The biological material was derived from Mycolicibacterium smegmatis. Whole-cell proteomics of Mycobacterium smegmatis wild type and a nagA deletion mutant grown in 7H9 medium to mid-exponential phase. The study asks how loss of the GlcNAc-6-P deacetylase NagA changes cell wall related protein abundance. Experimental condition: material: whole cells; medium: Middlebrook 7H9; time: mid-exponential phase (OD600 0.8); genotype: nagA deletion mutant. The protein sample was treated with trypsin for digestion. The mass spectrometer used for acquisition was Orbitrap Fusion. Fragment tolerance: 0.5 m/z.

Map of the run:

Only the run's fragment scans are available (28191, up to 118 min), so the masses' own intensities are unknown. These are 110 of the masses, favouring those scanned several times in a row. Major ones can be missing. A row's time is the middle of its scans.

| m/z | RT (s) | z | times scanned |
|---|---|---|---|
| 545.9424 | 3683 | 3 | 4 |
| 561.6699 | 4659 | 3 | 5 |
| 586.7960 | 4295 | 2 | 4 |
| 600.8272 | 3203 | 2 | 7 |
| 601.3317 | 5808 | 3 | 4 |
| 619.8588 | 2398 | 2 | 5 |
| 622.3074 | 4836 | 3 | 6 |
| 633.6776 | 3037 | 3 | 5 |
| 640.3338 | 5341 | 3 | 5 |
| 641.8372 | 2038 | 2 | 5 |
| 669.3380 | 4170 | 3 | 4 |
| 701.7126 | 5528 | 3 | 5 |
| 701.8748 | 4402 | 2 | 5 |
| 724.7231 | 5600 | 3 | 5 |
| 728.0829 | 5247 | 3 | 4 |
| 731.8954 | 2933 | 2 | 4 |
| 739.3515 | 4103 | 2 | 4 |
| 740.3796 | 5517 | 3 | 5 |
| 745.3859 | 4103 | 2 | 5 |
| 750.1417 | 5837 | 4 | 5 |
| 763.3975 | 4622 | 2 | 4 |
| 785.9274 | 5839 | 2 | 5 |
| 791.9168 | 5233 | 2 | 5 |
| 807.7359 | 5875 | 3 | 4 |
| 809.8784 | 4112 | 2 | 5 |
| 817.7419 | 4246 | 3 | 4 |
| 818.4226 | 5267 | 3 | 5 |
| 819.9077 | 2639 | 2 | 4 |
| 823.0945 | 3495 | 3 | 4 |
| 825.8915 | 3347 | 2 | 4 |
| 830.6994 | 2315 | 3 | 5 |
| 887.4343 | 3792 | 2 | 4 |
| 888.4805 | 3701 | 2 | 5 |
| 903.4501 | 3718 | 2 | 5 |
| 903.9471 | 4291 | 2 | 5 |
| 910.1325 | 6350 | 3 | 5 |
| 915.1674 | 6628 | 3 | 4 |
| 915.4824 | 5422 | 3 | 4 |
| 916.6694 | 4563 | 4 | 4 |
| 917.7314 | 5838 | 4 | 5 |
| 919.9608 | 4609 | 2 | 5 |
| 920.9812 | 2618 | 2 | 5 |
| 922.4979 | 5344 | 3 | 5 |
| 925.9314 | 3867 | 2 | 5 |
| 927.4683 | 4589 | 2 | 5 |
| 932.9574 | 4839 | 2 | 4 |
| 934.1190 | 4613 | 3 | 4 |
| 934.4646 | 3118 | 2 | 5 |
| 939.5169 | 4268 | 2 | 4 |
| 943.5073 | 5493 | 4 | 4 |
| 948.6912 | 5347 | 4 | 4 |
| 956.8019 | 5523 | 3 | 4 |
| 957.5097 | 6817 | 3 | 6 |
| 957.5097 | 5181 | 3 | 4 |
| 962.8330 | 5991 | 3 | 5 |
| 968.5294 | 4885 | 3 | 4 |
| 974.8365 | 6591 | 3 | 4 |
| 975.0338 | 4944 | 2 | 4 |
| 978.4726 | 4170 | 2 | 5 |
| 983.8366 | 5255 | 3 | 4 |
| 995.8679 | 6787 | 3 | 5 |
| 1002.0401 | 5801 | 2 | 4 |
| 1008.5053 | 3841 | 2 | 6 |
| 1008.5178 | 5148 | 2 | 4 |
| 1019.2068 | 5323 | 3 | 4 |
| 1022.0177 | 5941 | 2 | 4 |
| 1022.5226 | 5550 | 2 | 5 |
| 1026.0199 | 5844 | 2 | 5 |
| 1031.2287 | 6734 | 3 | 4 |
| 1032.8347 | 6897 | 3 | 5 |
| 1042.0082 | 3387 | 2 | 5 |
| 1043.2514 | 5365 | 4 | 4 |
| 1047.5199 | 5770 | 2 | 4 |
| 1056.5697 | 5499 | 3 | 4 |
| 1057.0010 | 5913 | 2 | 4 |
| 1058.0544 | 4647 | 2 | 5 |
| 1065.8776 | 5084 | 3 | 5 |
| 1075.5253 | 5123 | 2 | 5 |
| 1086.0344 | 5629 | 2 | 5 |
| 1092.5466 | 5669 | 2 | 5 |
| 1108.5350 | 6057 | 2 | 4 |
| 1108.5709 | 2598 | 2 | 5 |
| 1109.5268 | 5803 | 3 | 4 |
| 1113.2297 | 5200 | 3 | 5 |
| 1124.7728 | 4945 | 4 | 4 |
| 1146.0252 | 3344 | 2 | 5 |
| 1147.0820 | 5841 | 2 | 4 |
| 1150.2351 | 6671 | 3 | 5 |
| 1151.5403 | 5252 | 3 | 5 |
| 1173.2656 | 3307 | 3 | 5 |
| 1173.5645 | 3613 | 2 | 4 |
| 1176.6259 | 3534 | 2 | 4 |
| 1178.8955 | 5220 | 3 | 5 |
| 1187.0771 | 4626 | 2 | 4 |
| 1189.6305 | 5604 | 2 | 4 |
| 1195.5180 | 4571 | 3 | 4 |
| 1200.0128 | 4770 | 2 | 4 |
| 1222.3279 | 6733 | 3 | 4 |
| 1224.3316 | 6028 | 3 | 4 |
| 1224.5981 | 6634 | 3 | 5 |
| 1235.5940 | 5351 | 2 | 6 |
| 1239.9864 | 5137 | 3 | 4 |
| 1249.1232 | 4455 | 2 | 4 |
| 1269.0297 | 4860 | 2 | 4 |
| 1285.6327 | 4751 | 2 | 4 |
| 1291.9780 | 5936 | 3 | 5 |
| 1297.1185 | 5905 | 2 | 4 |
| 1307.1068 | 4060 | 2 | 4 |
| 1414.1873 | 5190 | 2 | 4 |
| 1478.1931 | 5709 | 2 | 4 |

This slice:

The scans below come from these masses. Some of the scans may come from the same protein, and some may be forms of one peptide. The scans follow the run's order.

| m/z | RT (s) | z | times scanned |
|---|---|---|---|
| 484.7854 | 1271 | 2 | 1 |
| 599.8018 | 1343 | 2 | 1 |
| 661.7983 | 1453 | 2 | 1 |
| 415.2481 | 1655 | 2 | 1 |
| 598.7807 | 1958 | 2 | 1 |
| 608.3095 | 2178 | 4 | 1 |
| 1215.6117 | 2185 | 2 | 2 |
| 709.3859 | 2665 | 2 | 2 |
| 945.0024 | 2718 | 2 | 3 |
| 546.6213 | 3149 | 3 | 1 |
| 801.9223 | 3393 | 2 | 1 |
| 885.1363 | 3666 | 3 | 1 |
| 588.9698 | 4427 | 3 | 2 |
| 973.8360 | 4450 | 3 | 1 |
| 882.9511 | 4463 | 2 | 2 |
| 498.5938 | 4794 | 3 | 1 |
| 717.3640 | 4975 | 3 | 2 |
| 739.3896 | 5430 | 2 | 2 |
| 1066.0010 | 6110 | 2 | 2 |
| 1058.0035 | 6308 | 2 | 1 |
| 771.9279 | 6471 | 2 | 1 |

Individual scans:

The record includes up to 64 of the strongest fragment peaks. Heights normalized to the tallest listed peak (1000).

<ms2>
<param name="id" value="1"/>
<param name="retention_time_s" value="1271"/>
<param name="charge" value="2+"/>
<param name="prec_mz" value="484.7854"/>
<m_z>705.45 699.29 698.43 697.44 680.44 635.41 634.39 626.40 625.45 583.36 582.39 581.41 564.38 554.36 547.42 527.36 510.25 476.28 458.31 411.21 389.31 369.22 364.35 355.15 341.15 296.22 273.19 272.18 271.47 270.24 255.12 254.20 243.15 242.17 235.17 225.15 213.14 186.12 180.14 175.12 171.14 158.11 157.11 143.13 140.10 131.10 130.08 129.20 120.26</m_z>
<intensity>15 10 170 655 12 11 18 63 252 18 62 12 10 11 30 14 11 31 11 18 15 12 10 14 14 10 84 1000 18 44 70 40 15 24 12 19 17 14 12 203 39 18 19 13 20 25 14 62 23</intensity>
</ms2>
Peak labels: 175.12 (y1 +R) | 272.18 (y2 +P) | 171.14 (b2 +VA) | 270.24 (b3 +V) | 697.44 (b7) | 254.20 (y2-18) | 255.12 (y2-17) | 242.17 (a3) | 698.43 (b7 iso1)
Sequences that fit:
1) VAVVGRDPR (prob. 0.99)
Protein: Phosphoglucosamine mutase (glmM, A0QSQ1)

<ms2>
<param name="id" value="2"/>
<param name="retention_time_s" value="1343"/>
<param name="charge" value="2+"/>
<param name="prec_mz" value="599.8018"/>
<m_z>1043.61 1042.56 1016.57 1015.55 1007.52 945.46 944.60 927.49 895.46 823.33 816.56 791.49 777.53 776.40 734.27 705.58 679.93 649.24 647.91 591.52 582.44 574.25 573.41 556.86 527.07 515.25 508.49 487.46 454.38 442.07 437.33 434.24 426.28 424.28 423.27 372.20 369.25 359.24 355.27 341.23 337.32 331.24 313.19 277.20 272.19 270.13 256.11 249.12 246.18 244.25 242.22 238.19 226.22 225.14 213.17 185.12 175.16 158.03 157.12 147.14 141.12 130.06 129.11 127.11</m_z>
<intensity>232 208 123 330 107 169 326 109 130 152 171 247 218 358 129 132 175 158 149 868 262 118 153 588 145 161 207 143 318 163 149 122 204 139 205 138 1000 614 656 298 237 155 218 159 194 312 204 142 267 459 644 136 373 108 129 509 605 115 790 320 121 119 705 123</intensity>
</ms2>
Peak labels: 175.16 (y1 +R) | 776.40 (y6) | 1042.56 (y8 +HE) | 423.27 (b3 +RHE) | 649.24 (b5 +PE) | 895.46 (b7 +VF) | 157.12 (y1-18) | 434.24 (y3-17) | 277.20 (b2-17) | 1007.52 (b8-17) | 129.11 (a1) | 777.53 (y6 iso1)
Sequences that fit:
1) RHEPEVFER (prob. 0.98)
Protein: Carbohydrate kinase FGGY (xylB, I7G8X4)

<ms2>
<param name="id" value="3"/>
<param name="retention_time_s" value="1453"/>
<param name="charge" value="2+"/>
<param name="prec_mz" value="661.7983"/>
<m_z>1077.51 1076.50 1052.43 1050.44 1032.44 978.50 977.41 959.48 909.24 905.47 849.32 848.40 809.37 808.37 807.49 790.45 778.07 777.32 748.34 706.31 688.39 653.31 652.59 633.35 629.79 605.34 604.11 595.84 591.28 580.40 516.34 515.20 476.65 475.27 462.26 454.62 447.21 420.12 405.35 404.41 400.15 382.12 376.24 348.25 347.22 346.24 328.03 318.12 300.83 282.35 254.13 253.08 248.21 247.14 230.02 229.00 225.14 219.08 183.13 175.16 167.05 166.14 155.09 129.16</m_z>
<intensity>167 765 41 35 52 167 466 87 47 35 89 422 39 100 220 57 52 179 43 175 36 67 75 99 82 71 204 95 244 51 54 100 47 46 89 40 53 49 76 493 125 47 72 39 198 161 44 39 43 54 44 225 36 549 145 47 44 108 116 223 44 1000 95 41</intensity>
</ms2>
Peak labels: 175.16 (y1 +R) | 347.22 (y3 +TA) | 462.26 (y4 +D) | 591.28 (y5 +E) | 706.31 (y6 +D) | 777.32 (y7 +A) | 848.40 (y8 +A) | 977.41 (y9 +E) | 1076.50 (y10 +V) | 247.14 (b2 +VM(+15.99)) | 346.24 (b3 +V) | 475.27 (b4 +E) | 688.39 (y6-18) | 219.08 (a2) | 318.12 (a3) | 447.21 (a4) | 849.32 (y8 iso1) | 978.50 (y9 iso1)
Sequences that fit:
1) VM(+15.99)VEAADEDTAR (prob. 0.99)
Protein: Phosphoglucosamine mutase (glmM, A0QSQ1)

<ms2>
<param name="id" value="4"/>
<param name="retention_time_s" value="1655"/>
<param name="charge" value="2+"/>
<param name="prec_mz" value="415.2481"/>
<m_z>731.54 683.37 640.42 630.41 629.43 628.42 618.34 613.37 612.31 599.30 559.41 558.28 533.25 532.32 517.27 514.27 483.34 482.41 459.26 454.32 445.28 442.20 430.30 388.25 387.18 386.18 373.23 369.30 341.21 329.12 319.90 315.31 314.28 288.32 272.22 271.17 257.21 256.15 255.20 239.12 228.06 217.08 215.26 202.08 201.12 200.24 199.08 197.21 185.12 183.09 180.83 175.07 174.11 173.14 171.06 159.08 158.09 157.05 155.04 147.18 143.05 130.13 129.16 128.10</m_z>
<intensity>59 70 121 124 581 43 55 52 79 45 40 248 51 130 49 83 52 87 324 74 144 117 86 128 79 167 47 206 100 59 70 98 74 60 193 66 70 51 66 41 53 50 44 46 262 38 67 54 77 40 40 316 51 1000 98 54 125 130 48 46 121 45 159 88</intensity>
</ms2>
Peak labels: 175.07 (y1 +R) | 288.32 (y2 +L) | 459.26 (y5 +GGG) | 558.28 (y6 +V) | 629.43 (y7 +A) | 315.31 (y7(2+)) | 201.12 (b2 +TV) | 272.22 (b3 +A) | 157.05 (y1-18) | 271.17 (y2-17) | 442.20 (y5-17) | 612.31 (y7-17) | 183.09 (b2-18) | 173.14 (a2) | 514.27 (a7) | 559.41 (y6 iso1) | 630.41 (y7 iso1)
Sequences that fit:
1) TVAVGGGLR (prob. 0.99)
Protein: Carbohydrate kinase FGGY (xylB, I7G8X4)

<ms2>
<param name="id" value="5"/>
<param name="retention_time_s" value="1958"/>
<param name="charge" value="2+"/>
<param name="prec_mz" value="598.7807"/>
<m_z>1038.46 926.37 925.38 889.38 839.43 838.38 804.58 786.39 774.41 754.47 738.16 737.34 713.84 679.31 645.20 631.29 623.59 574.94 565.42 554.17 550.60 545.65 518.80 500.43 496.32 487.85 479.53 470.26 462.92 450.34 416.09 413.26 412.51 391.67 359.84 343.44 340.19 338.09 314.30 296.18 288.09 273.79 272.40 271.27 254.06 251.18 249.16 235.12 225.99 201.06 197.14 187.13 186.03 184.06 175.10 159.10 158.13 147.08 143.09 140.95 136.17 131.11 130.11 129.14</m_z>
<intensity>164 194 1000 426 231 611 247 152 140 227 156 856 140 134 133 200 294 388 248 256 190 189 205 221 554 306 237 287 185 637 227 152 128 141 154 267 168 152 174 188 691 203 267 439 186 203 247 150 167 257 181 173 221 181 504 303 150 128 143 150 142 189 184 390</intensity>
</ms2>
Peak labels: 175.10 (y1 +R) | 450.34 (y4 +GAF) | 565.42 (y5 +D) | 737.34 (y7 +GD) | 838.38 (y8 +T) | 925.38 (y9 +S) | 1038.46 (y10 +I) | 159.10 (b2 +GT) | 158.13 (y1-17) | 786.39 (b9-18) | 131.11 (a2) | 738.16 (y7 iso1) | 839.43 (y8 iso1) | 926.37 (y9 iso1)
Sequences that fit:
1) GTISTGDDGAFR (prob. 0.99)
Protein: Catechol 1,2-dioxygenase (catA, A0QTN9)

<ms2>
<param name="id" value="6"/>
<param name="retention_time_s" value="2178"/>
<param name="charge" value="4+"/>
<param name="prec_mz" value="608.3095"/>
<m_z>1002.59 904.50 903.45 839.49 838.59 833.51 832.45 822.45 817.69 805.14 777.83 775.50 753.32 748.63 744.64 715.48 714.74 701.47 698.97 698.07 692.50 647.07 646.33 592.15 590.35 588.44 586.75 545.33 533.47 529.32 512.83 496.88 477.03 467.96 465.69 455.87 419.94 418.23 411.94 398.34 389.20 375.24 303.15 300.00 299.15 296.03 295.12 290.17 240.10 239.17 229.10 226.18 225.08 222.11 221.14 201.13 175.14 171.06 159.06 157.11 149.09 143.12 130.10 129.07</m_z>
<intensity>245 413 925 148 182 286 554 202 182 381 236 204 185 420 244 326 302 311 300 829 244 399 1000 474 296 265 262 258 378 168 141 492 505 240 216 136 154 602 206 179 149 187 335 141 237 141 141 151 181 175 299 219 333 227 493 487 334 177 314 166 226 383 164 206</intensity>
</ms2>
Peak labels: 303.15 (y2 +RK) | 418.23 (y3 +D) | 646.33 (y5 +LD) | 832.45 (y6 +W) | 903.45 (y7 +A) | 1002.59 (y8 +V) | 748.63 (y13(2+)) | 805.14 (y14(2+) +I) | 229.10 (b2 +VE) | 822.45 (b7) | 411.94 (b7(2+)) | 496.88 (b9(2+) +IG) | 545.33 (b10(2+) +P) | 714.74 (b13(2+) +SDH) | 477.03 (b13(3+)) | 129.07 (y1-18) | 201.13 (a2) | 159.06 (imm(W)) | 833.51 (y6 iso1) | 904.50 (y7 iso1)
Sequences that fit:
1) VEDKNVHIGPSDHVAWLDDRK (prob. 0.99)
Protein: Inositol-3-phosphate synthase (ino1, A0R7G6)

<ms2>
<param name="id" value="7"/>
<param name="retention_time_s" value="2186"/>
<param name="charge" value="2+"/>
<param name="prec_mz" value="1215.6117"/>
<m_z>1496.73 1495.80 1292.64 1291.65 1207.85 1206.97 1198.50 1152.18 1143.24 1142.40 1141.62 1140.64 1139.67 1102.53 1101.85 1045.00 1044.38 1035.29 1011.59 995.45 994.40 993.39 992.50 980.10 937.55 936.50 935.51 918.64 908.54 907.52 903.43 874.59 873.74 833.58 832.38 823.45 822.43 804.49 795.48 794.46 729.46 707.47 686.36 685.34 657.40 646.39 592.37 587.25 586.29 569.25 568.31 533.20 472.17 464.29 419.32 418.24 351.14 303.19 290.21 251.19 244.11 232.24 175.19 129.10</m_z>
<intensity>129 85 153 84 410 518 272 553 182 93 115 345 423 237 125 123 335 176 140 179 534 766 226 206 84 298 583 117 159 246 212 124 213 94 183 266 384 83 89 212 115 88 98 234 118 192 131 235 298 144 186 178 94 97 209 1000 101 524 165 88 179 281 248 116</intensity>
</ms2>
Same neutral mass as scan 6, in a different charge state and at about the same time. Shared peaks include that scan's b7, y2, y3, y5, y6 and y7.
Peak labels: 303.19 (y2 +RK) | 418.24 (y3 +D) | 533.20 (y4 +D) | 646.39 (y5 +L) | 832.38 (y6 +W) | 903.43 (y7 +A) | 1139.67 (y9 +HV) | 1495.80 (y13) | 873.74 (y15(2+) +HI) | 980.10 (y17(2+) +NV) | 1044.38 (y18(2+) +K) | 1101.85 (y19(2+) +D) | 472.17 (b4) | 586.29 (b5 +N) | 685.34 (b6 +V) | 822.43 (b7 +H) | 935.51 (b8 +I) | 992.50 (b9 +G) | 1291.65 (b12 +PSD) | 129.10 (y1-18) | 568.31 (b5-18) | 804.49 (b7-18) | 657.40 (a6) | 794.46 (a7) | 907.52 (a8) | 1206.97 (p-18(2+)) | 419.32 (y3 iso1) | 686.36 (b6 iso1) | 936.50 (b8 iso1) | 1140.64 (y9 iso1)
Sequences that fit:
1) VEDKNVHIGPSDHVAWLDDRK (prob. 0.99)
Protein: Inositol-3-phosphate synthase (ino1, A0R7G6)

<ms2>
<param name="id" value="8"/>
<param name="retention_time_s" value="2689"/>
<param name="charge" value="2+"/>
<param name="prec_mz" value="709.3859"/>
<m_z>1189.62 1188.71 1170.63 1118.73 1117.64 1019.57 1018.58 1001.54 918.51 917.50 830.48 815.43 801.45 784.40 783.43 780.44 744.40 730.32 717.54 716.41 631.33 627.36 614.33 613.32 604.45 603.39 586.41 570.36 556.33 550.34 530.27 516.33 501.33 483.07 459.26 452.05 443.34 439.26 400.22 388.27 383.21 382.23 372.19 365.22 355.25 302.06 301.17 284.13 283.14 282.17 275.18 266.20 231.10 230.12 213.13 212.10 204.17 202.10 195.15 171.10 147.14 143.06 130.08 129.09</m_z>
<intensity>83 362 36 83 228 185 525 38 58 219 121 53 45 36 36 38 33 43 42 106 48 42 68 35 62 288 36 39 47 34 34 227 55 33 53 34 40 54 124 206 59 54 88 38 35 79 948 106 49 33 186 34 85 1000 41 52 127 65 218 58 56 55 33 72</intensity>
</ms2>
Peak labels: 147.14 (y1 +K) | 204.17 (y2 +G) | 275.18 (y3 +A) | 388.27 (y4 +L) | 459.26 (y5 +A) | 516.33 (y6 +G) | 603.39 (y7 +S) | 716.41 (y8 +L) | 830.48 (y9 +N) | 917.50 (y10 +S) | 1018.58 (y11 +T) | 1117.64 (y12 +V) | 1188.71 (y13 +A) | 230.12 (b2 +TQ) | 301.17 (b3 +A) | 400.22 (b4 +V) | 501.33 (b5 +T) | 815.43 (b8 +SNL) | 129.09 (y1-18) | 1001.54 (y11-17) | 1170.63 (y13-18) | 212.10 (b2-18) | 283.14 (b3-18) | 284.13 (b3-17) | 382.23 (b4-18) | 383.21 (b4-17) | 570.36 (b6-18) | 202.10 (a2) | 372.19 (a4) | 604.45 (y7 iso1) | 717.54 (y8 iso1) | 918.51 (y10 iso1) | 1019.57 (y11 iso1) | 1118.73 (y12 iso1) | 1189.62 (y13 iso1)
Sequences that fit:
1) TQAVTSNLSGALAGK (prob. 0.99)
Protein: Inositol-3-phosphate synthase (ino1, A0R7G6)

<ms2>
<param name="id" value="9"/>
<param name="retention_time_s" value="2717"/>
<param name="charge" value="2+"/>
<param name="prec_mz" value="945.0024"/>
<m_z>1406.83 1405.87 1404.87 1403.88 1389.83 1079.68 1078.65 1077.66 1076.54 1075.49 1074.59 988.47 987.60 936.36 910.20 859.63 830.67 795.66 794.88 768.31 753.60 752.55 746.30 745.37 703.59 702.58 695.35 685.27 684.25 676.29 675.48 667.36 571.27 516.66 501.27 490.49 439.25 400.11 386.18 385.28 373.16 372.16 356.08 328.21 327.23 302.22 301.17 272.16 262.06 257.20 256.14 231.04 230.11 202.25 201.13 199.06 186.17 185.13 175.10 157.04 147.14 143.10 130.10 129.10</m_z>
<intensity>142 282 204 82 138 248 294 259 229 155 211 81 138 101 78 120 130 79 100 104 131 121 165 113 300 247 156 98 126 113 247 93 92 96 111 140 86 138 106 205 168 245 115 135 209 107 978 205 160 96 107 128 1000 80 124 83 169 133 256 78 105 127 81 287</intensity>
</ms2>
Compared with scan 8, this peptide measures about 471.23 Da heavier. Shared peaks include scan 8's b2, b3, b4, b5 and y1. Shifted by that mass: scan 8's y2 to 675.48 (y6 here), y3 to 746.30 (y7 here), y4 to 859.63 (y8 here), y6 to 987.60 (y10 here), y7 to 1074.59 (y11 here).
Peak labels: 147.14 (y1 +K) | 262.06 (y2 +D) | 490.49 (y4 +VE) | 675.48 (y6 +GK) | 746.30 (y7 +A) | 859.63 (y8 +L) | 987.60 (y10 +GA) | 1074.59 (y11 +S) | 745.37 (y15(2+)) | 794.88 (y16(2+) +V) | 830.67 (y17(2+) +A) | 230.11 (b2 +TQ) | 301.17 (b3 +A) | 400.11 (b4 +V) | 501.27 (b5 +T) | 702.58 (b7 +SN) | 129.10 (y1-18) | 571.27 (b6-17) | 684.25 (b7-18) | 372.16 (a4) | 676.29 (y6 iso1) | 988.47 (y10 iso1) | 1075.49 (y11 iso1)
Sequences that fit:
1) TQAVTSNLSGALAGKVEDK (prob. 0.99)
Protein: Inositol-3-phosphate synthase (ino1, A0R7G6)

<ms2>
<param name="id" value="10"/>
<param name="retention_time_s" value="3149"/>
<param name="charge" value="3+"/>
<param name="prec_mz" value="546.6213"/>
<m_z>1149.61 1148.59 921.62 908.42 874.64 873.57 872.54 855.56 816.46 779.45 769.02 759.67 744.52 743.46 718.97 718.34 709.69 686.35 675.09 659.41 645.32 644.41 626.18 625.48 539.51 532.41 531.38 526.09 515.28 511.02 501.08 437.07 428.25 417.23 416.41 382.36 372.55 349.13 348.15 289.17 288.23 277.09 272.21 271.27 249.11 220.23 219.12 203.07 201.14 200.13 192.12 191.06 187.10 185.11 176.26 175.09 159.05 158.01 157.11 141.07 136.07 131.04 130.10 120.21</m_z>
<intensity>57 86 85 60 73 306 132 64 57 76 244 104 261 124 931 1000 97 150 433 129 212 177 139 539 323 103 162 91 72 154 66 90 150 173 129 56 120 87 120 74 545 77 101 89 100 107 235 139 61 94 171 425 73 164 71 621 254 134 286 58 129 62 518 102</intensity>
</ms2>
Peak labels: 175.09 (y1 +R) | 288.23 (y2 +L) | 417.23 (y3 +E) | 659.41 (y5 +LE) | 921.62 (y7 +YV) | 539.51 (y8(2+) +R) | 625.48 (y10(2+) +GD) | 675.09 (y11(2+) +V) | 718.34 (y12(2+) +S) | 769.02 (y13(2+) +T) | 203.07 (b2 +TT) | 157.11 (y1-18) | 185.11 (b2-18) | 272.21 (b3-18) | 428.25 (b5-18) | 136.07 (imm(Y))
Sequences that fit:
1) TTSVGDRYVLEELR (prob. 0.99)
Protein: Phosphoglucosamine mutase (glmM, A0QSQ1)

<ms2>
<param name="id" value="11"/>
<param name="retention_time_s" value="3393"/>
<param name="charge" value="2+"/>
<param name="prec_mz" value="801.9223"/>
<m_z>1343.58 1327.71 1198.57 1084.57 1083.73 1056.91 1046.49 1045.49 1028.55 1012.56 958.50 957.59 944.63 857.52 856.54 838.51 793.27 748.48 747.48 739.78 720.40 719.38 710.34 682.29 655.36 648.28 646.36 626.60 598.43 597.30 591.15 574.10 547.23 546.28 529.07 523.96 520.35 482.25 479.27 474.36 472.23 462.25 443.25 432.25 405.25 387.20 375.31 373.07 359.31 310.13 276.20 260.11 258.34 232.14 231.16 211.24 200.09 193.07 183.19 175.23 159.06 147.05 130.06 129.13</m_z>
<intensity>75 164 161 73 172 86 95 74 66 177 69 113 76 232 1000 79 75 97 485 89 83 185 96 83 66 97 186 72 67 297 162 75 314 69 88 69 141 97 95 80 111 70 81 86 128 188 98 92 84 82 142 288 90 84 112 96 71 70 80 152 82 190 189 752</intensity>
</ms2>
Peak labels: 147.05 (y1 +K) | 260.11 (y2 +I) | 375.31 (y3 +D) | 547.23 (y5 +GD) | 646.36 (y6 +V) | 856.54 (y8 +PI) | 1012.56 (y10 +GV) | 1083.73 (y11 +A) | 1198.57 (y12 +D) | 1327.71 (y13 +E) | 276.20 (b2 +KF) | 405.25 (b3 +E) | 520.35 (b4 +D) | 648.28 (b6 +AG) | 747.48 (b7 +V) | 957.59 (b9 +PI) | 479.27 (b9(2+)) | 1343.58 (b13) | 129.13 (y1-18) | 472.23 (y4-18) | 838.51 (y8-18) | 655.36 (y13-18(2+)) | 258.34 (b2-18) | 387.20 (b3-18) | 574.10 (b5-17) | 1028.55 (a10) | 748.48 (b7 iso1) | 857.52 (y8 iso1) | 958.50 (b9 iso1) | 1084.57 (y11 iso1)
Sequences that fit:
1) KFEDAGVPIVGDDIK (prob. 0.99)
Protein: Inositol-3-phosphate synthase (ino1, A0R7G6)

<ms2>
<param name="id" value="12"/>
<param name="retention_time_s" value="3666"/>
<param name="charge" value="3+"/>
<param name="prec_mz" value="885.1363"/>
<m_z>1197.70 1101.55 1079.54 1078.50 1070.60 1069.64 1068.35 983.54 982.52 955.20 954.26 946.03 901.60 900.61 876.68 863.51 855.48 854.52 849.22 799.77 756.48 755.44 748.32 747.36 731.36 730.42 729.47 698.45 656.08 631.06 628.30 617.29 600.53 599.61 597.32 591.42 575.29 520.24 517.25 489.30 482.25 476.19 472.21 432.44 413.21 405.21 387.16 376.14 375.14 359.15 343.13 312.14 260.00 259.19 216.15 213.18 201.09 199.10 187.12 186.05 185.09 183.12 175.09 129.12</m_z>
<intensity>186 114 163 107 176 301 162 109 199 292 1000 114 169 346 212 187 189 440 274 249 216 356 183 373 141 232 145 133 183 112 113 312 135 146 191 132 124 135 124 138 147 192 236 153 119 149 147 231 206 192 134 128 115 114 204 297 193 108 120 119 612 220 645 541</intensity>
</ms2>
Against scan 11, this peptide measures about 1050.56 Da heavier. Shared peaks include that scan's b3, b4 and b7. Shifted by that mass: scan 11's y1 to 1197.70 (y11 here).
Peak labels: 175.09 (y1 +R) | 312.14 (y2 +H) | 413.21 (y3 +T) | 698.45 (y6 +ATI) | 755.44 (y7 +G) | 854.52 (y8 +V) | 982.52 (y9 +Q) | 1069.64 (y10 +S) | 1197.70 (y11 +K) | 656.08 (y12(2+) +I) | 799.77 (y15(2+) +GDD) | 849.22 (y16(2+) +V) | 954.26 (y18(2+) +PI) | 405.21 (b3 +KFE) | 520.24 (b4 +D) | 591.42 (b5 +A) | 747.36 (b7 +GV) | 900.61 (b17(2+)) | 259.19 (b2-17) | 387.16 (b3-18) | 748.32 (b7 iso1) | 756.48 (y7 iso1) | 855.48 (y8 iso1) | 983.54 (y9 iso1) | 1070.60 (y10 iso1)
Sequences that fit:
1) KFEDAGVPIVGDDIKSQVGATITHR (prob. 0.99)
Protein: Inositol-3-phosphate synthase (ino1, A0R7G6)

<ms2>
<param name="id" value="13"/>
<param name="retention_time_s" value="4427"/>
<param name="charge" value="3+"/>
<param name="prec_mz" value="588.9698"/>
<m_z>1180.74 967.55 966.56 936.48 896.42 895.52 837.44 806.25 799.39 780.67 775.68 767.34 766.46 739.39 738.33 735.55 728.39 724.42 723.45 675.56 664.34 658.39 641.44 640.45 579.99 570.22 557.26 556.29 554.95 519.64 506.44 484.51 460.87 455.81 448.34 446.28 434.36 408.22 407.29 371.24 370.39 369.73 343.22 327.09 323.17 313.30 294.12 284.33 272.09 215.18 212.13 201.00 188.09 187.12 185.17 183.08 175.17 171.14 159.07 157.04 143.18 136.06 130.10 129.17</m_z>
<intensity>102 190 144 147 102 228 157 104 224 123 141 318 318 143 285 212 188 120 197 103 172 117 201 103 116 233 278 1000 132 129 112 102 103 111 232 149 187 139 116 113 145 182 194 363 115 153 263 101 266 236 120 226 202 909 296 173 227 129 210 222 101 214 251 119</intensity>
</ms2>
Peak labels: 294.12 (y2 +M(+15.99)K) | 407.29 (y3 +L) | 570.22 (y4 +Y) | 641.44 (y5 +A) | 728.39 (y6 +S) | 799.39 (y7 +A) | 272.09 (b2 +DR) | 556.29 (b6) | 327.09 (b7(2+) +P) | 766.46 (b8 +I) | 895.52 (b9 +E) | 448.34 (b9(2+)) | 966.56 (b10 +A) | 130.10 (y1-17) | 136.06 (imm(Y)) | 557.26 (b6 iso1) | 896.42 (b9 iso1)
Sequences that fit:
1) DRGIGGPIEAASAYLM(+15.99)K (prob. 0.99)
Protein: Inositol-3-phosphate synthase (ino1, A0R7G6)

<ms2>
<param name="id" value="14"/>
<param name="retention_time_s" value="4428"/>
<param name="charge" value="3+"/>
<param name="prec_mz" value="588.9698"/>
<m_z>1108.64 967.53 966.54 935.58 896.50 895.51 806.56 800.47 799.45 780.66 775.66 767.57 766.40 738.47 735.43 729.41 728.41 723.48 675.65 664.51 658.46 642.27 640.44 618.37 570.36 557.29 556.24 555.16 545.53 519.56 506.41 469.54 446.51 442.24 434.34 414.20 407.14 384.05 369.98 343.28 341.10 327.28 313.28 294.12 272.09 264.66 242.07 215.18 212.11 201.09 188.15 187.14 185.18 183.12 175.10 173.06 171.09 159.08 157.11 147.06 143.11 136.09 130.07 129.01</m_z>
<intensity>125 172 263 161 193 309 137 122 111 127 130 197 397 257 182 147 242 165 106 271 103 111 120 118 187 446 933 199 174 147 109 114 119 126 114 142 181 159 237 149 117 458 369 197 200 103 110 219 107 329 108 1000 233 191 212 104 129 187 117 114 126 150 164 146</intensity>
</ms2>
The same precursor as scan 13 and at about the same time. Shared peaks include that scan's b8, b9, b10, y2, y3, y4, y6 and y7.
Peak labels: 147.06 (y1 +K) | 294.12 (y2 +M(+15.99)) | 407.14 (y3 +L) | 570.36 (y4 +Y) | 728.41 (y6 +SA) | 799.45 (y7 +A) | 272.09 (b2 +DR) | 442.24 (b4 +GI) | 556.24 (b6 +GG) | 327.28 (b7(2+) +P) | 766.40 (b8 +I) | 384.05 (b8(2+)) | 895.51 (b9 +E) | 966.54 (b10 +A) | 519.56 (b11(2+) +A) | 130.07 (y1-17) | 136.09 (imm(Y)) | 557.29 (b6 iso1) | 729.41 (y6 iso1) | 767.57 (b8 iso1) | 896.50 (b9 iso1) | 967.53 (b10 iso1)
Sequences that fit:
1) DRGIGGPIEAASAYLM(+15.99)K (prob. 0.99)
Protein: Inositol-3-phosphate synthase (ino1, A0R7G6)

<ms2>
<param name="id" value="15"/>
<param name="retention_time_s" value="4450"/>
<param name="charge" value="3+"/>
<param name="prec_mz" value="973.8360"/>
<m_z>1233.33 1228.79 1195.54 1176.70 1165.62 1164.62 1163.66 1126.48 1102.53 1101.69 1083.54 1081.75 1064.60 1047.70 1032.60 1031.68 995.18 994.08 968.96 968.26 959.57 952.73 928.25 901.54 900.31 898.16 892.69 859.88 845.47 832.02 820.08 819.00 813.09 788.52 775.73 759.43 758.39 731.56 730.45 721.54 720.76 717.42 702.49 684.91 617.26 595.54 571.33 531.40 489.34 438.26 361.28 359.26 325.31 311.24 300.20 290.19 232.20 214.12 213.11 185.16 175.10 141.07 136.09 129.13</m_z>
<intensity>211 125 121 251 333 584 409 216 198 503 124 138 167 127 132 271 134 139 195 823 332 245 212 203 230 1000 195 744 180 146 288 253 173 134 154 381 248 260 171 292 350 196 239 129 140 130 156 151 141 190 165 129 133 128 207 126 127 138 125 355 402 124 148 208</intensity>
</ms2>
Peak labels: 175.10 (y1 +R) | 232.20 (y2 +G) | 758.39 (y8) | 720.76 (y21(3+)) | 759.43 (y22(3+) +D) | 859.88 (y25(3+) +ATE) | 898.16 (y26(3+) +D) | 819.00 (b14(2+)) | 1081.75 (b20(2+)) | 214.12 (y2-18) | 845.47 (b15-18(2+)) | 617.26 (a6)
Sequences that fit:
1) LDDATEDRIEELVHAGAVARPTGTGIGR (prob. 0.35)
Protein: Phosphoglucosamine mutase (glmM, A0QSQ1), if the peptide is right

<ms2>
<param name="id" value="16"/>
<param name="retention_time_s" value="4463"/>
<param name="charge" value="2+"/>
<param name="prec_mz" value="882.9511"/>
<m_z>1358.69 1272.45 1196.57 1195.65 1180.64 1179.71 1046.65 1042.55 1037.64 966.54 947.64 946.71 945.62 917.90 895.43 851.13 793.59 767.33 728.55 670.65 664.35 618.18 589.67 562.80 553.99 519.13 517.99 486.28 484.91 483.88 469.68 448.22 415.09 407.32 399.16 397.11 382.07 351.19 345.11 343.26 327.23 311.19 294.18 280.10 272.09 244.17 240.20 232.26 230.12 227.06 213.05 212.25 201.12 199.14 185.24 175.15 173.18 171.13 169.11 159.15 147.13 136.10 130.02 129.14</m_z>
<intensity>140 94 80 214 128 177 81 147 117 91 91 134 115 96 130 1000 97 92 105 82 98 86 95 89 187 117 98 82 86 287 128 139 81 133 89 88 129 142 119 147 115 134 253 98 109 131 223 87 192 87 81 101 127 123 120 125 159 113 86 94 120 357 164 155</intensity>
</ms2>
Same neutral mass as scan 13, in a different charge state. The peaks in common include that scan's b2, b9, b10, y2 and y3.
Peak labels: 147.13 (y1 +K) | 294.18 (y2 +M(+15.99)) | 407.32 (y3 +L) | 272.09 (b2 +DR) | 895.43 (b9) | 966.54 (b10 +A) | 483.88 (b10(2+)) | 1037.64 (b11 +A) | 1195.65 (b13 +SA) | 1358.69 (b14 +Y) | 129.14 (y1-18) | 311.19 (b3-18) | 244.17 (a2) | 136.10 (imm(Y)) | 1196.57 (b13 iso1)
Sequences that fit:
1) DRGIGGPIEAASAYLM(+15.99)K (prob. 0.99)
Protein: Inositol-3-phosphate synthase (ino1, A0R7G6)

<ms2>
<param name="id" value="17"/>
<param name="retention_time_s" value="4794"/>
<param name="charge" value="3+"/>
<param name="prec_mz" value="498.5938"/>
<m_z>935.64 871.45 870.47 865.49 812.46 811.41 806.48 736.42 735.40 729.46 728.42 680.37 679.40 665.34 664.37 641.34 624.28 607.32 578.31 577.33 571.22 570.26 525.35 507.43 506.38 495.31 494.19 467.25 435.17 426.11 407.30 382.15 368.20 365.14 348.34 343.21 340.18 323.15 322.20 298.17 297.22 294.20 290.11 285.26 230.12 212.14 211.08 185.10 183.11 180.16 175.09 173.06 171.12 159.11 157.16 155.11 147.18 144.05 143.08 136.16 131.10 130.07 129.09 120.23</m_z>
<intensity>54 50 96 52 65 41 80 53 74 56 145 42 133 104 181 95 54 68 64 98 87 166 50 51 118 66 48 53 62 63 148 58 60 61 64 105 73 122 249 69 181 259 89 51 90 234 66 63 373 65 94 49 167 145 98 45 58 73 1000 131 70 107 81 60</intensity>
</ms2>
Relative to scan 13, the neutral mass is about 271.13 Da lighter. The peaks in common include scan 13's y2, y3, y4, y5 and y6. Moved by the same mass: scan 13's b6 to 285.26 (b4 here), b8 to 495.31 (b6 here).
Peak labels: 147.18 (y1 +K) | 294.20 (y2 +M(+15.99)) | 407.30 (y3 +L) | 570.26 (y4 +Y) | 641.34 (y5 +A) | 728.42 (y6 +S) | 870.47 (y8 +AA) | 171.12 (b2 +GI) | 285.26 (b4 +GG) | 382.15 (b5 +P) | 495.31 (b6 +I) | 348.34 (b8(2+) +EA) | 129.09 (y1-18) | 130.07 (y1-17) | 143.08 (a2) | 136.16 (imm(Y)) | 729.46 (y6 iso1) | 871.45 (y8 iso1)
Sequences that fit:
1) GIGGPIEAASAYLM(+15.99)K (prob. 0.99)
Protein: Inositol-3-phosphate synthase (ino1, A0R7G6)

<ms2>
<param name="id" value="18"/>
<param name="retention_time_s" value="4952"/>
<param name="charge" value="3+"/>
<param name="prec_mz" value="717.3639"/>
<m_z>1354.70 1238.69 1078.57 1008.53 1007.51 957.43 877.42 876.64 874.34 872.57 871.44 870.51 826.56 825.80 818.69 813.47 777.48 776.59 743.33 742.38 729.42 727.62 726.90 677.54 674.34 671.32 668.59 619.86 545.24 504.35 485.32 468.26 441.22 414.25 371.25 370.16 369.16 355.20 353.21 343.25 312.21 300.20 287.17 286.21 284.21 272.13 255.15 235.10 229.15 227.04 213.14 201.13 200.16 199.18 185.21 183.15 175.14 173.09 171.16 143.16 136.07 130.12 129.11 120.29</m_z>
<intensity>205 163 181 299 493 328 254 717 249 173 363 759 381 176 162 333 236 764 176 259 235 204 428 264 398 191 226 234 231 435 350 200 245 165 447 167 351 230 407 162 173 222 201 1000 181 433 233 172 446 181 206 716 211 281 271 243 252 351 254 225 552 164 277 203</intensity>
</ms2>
Peak labels: 175.14 (y1 +R) | 272.13 (y2 +P) | 343.25 (y3 +A) | 414.25 (y4 +A) | 485.32 (y5 +A) | 671.32 (y6 +W) | 742.38 (y7 +A) | 813.47 (y8 +A) | 870.51 (y9 +G) | 1007.51 (y10 +H) | 504.35 (y10(2+)) | 1078.57 (y11 +A) | 1238.69 (y12 +C(+57.02)) | 619.86 (y12(2+)) | 677.54 (y13(2+) +D) | 726.90 (y14(2+) +V) | 776.59 (y15(2+) +V) | 825.80 (y16(2+) +V) | 876.64 (y17(2+) +T) | 229.15 (b2 +LD) | 286.21 (b3 +G) | 300.20 (b6(2+) +LTV) | 255.15 (y2-17) | 468.26 (y5-17) | 201.13 (a2) | 871.44 (y9 iso1) | 1008.53 (y10 iso1)
Sequences that fit:
1) LDGLTVVVDC(+57.02)AHGAAWAAAPR (prob. 0.99)
Protein: Phosphoglucosamine mutase (glmM, A0QSQ1)

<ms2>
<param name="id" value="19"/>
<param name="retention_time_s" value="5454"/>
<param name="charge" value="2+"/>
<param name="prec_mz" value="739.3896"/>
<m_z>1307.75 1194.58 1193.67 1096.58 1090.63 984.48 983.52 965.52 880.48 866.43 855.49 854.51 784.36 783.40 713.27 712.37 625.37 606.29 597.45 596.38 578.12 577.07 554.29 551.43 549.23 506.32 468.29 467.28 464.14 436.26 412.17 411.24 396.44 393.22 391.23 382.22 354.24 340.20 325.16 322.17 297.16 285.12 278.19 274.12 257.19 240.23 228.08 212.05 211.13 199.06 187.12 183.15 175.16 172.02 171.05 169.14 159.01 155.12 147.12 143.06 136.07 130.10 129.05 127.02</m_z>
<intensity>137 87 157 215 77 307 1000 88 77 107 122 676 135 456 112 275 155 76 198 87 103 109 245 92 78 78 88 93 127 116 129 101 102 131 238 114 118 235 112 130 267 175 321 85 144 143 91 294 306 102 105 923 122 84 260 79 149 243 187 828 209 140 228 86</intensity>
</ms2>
Compared with scan 17, the neutral mass is about 15.99 Da lighter. The peaks in common include that scan's b2, b4, b5 and y1. Shifted by that mass: scan 17's y2 to 278.19, y3 to 391.23, y4 to 554.29, y5 to 625.37, y6 to 712.37.
Peak labels: 147.12 (y1 +K) | 278.19 (y2 +M) | 391.23 (y3 +L) | 554.29 (y4 +Y) | 625.37 (y5 +A) | 712.37 (y6 +S) | 783.40 (y7 +A) | 854.51 (y8 +A) | 983.52 (y9 +E) | 1096.58 (y10 +I) | 549.23 (y10(2+)) | 1193.67 (y11 +P) | 597.45 (y11(2+)) | 1307.75 (y13 +GG) | 171.05 (b2 +GI) | 228.08 (b3 +G) | 285.12 (b4 +G) | 382.22 (b5 +P) | 129.05 (y1-18) | 965.52 (y9-18) | 606.29 (b7-18) | 143.06 (a2) | 257.19 (a4) | 354.24 (a5) | 467.28 (a6) | 596.38 (a7) | 136.07 (imm(Y)) | 713.27 (y6 iso1) | 784.36 (y7 iso1) | 855.49 (y8 iso1) | 984.48 (y9 iso1) | 1194.58 (y11 iso1)
Sequences that fit:
1) GIGGPIEAASAYLMK (prob. 0.99)
Protein: Inositol-3-phosphate synthase (ino1, A0R7G6)

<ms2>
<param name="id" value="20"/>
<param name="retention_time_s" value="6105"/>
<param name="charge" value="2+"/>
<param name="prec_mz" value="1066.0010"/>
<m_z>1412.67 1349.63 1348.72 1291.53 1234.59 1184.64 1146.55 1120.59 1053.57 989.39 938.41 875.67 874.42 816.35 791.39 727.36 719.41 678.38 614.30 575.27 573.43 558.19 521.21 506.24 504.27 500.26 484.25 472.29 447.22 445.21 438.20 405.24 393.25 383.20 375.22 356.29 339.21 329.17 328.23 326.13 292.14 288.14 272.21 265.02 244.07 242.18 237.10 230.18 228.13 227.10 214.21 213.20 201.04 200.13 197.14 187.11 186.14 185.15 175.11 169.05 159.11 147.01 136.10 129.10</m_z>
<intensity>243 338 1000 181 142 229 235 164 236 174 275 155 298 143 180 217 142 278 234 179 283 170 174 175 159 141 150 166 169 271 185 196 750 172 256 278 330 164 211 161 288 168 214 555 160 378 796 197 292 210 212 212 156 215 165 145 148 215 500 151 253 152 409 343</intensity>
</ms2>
Peak labels: 175.11 (y1 +R) | 678.38 (y5) | 791.39 (y6 +L) | 938.41 (y7 +F) | 1053.57 (y8 +D) | 1184.64 (y9 +M) | 1412.67 (y12 +GGN) | 265.02 (b2 +TY) | 393.25 (b3 +Q) | 506.24 (b4 +L) | 719.41 (b6 +NV) | 375.22 (b3-18) | 816.35 (b8-17) | 237.10 (a2) | 136.10 (imm(Y))
Sequences that fit:
1) TYQLNVGGNMDFLNM(+15.99)LER (prob. 0.99)
Protein: Inositol-3-phosphate synthase (ino1, A0R7G6)

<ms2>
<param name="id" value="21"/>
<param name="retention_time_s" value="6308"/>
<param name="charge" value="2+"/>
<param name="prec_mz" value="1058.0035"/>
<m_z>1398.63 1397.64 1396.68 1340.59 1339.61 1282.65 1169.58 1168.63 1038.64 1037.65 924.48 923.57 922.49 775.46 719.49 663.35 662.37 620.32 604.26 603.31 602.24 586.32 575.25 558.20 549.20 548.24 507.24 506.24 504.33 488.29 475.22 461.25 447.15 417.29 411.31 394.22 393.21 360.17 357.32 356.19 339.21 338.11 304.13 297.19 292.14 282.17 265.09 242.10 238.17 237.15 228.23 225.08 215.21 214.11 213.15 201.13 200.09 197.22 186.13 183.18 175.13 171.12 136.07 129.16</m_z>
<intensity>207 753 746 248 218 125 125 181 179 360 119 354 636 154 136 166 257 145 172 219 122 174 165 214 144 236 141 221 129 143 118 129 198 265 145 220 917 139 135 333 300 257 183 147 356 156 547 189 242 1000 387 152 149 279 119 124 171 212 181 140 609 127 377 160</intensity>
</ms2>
Against scan 20, the neutral mass is about 15.99 Da lighter. Shared peaks include that scan's b2, b3, b4, b6 and y1. Moved by the same mass: that scan's y5 to 662.37, y6 to 775.46, y7 to 922.49, y8 to 1037.65, y9 to 1168.63.
Peak labels: 175.13 (y1 +R) | 304.13 (y2 +E) | 417.29 (y3 +L) | 548.24 (y4 +M) | 662.37 (y5 +N) | 775.46 (y6 +L) | 922.49 (y7 +F) | 1037.65 (y8 +D) | 1168.63 (y9 +M) | 1282.65 (y10 +N) | 1339.61 (y11 +G) | 1396.68 (y12 +G) | 265.09 (b2 +TY) | 393.21 (b3 +Q) | 506.24 (b4 +L) | 620.32 (b5 +N) | 719.49 (b6 +V) | 1340.59 (b12) | 488.29 (b4-18) | 602.24 (b5-18) | 603.31 (b5-17) | 237.15 (a2) | 136.07 (imm(Y)) | 394.22 (b3 iso1) | 923.57 (y7 iso1) | 1038.64 (y8 iso1) | 1169.58 (y9 iso1) | 1397.64 (y12 iso1)
Sequences that fit:
1) TYQLNVGGNMDFLNMLER (prob. 0.99)
Protein: Inositol-3-phosphate synthase (ino1, A0R7G6)

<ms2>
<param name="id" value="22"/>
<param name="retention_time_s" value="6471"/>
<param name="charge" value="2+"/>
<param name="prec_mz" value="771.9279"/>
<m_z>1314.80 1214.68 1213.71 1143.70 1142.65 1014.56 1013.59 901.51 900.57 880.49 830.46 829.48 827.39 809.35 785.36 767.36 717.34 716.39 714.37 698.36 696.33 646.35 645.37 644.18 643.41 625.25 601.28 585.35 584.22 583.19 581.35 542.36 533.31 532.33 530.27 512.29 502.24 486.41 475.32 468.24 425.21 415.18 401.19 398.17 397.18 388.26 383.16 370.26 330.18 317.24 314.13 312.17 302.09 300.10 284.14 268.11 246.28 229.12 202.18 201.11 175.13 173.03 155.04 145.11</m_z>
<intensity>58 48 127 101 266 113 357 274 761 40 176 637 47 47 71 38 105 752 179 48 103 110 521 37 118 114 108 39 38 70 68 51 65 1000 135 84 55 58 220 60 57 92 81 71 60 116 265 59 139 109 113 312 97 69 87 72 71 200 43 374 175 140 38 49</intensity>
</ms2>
Peak labels: 175.13 (y1 +R) | 246.28 (y2 +A) | 317.24 (y3 +A) | 388.26 (y4 +A) | 475.32 (y5 +S) | 532.33 (y6 +G) | 645.37 (y7 +L) | 716.39 (y8 +A) | 829.48 (y9 +L) | 415.18 (y9(2+)) | 900.57 (y10 +A) | 1013.59 (y11 +L) | 1142.65 (y12 +E) | 1213.71 (y13 +A) | 1314.80 (y14 +T) | 229.12 (b2 +DL) | 330.18 (b3 +T) | 401.19 (b4 +A) | 530.27 (b5 +E) | 643.41 (b6 +L) | 714.37 (b7 +A) | 827.39 (b8 +L) | 300.10 (y3-17) | 370.26 (y4-18) | 698.36 (y8-18) | 312.17 (b3-18) | 383.16 (b4-18) | 512.29 (b5-18) | 625.25 (b6-18) | 696.33 (b7-18) | 809.35 (b8-18) | 880.49 (b9-18) | 201.11 (a2) | 302.09 (a3) | 502.24 (a5) | 533.31 (y6 iso1) | 646.35 (y7 iso1) | 717.34 (y8 iso1) | 830.46 (y9 iso1) | 901.51 (y10 iso1) | 1014.56 (y11 iso1) | 1143.70 (y12 iso1) | 1214.68 (y13 iso1)
Sequences that fit:
1) DLTAELALALGSAAAR (prob. 0.99)
Protein: Phosphoglucosamine mutase (glmM, A0QSQ1)

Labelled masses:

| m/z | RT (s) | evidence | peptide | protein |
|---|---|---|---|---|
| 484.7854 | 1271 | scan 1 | VAVVGRDPR | glmM |
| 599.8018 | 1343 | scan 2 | RHEPEVFER | xylB |
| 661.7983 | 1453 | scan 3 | VM(+15.99)VEAADEDTAR | glmM |
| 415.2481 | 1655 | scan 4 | TVAVGGGLR | xylB |
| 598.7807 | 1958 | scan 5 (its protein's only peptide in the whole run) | GTISTGDDGAFR | catA (rests on one peptide) |
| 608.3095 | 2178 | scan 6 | VEDKNVHIGPSDHVAWLDDRK | ino1 |
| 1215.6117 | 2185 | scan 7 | VEDKNVHIGPSDHVAWLDDRK | ino1 |
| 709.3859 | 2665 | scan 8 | TQAVTSNLSGALAGK | ino1 |
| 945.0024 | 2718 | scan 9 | TQAVTSNLSGALAGKVEDK | ino1 |
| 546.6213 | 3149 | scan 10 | TTSVGDRYVLEELR | glmM |
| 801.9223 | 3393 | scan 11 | KFEDAGVPIVGDDIK | ino1 |
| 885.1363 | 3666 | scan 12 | KFEDAGVPIVGDDIKSQVGATITHR | ino1 |
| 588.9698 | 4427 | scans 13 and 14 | DRGIGGPIEAASAYLM(+15.99)K | ino1 |
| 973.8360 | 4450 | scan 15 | LDDATEDRIEELVHAGAVARPTGTGIGR (only a guess) | glmM, if the peptide is right |
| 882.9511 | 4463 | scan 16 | DRGIGGPIEAASAYLM(+15.99)K | ino1 |
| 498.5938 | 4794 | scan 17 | GIGGPIEAASAYLM(+15.99)K | ino1 |
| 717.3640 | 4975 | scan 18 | LDGLTVVVDC(+57.02)AHGAAWAAAPR | glmM |
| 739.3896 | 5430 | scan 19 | GIGGPIEAASAYLMK | ino1 |
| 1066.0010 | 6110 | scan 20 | TYQLNVGGNMDFLNM(+15.99)LER | ino1 |
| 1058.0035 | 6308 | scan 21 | TYQLNVGGNMDFLNMLER | ino1 |
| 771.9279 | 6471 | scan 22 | DLTAELALALGSAAAR | glmM |

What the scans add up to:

- Scans 1, 3, 10, 18 and 22: 5 peptides of Phosphoglucosamine mutase (glmM, A0QSQ1). These scans cover residues 17-32, 52-60, 179-199, 311-324 and 428-439 of its 453 residues. Scan 15 may belong here too.
- Scans 2 and 4: 2 peptides of Carbohydrate kinase FGGY (xylB, I7G8X4). These scans cover residues 144-152 and 395-403 of its 493 residues.
- Scans 6, 7, 8, 9, 11, 12, 13, 14, 16, 17, 19, 20 and 21: 8 peptides of Inositol-3-phosphate synthase (ino1, A0R7G6). These scans cover residues 177-201, 217-234, 245-280 and 326-342 of its 363 residues.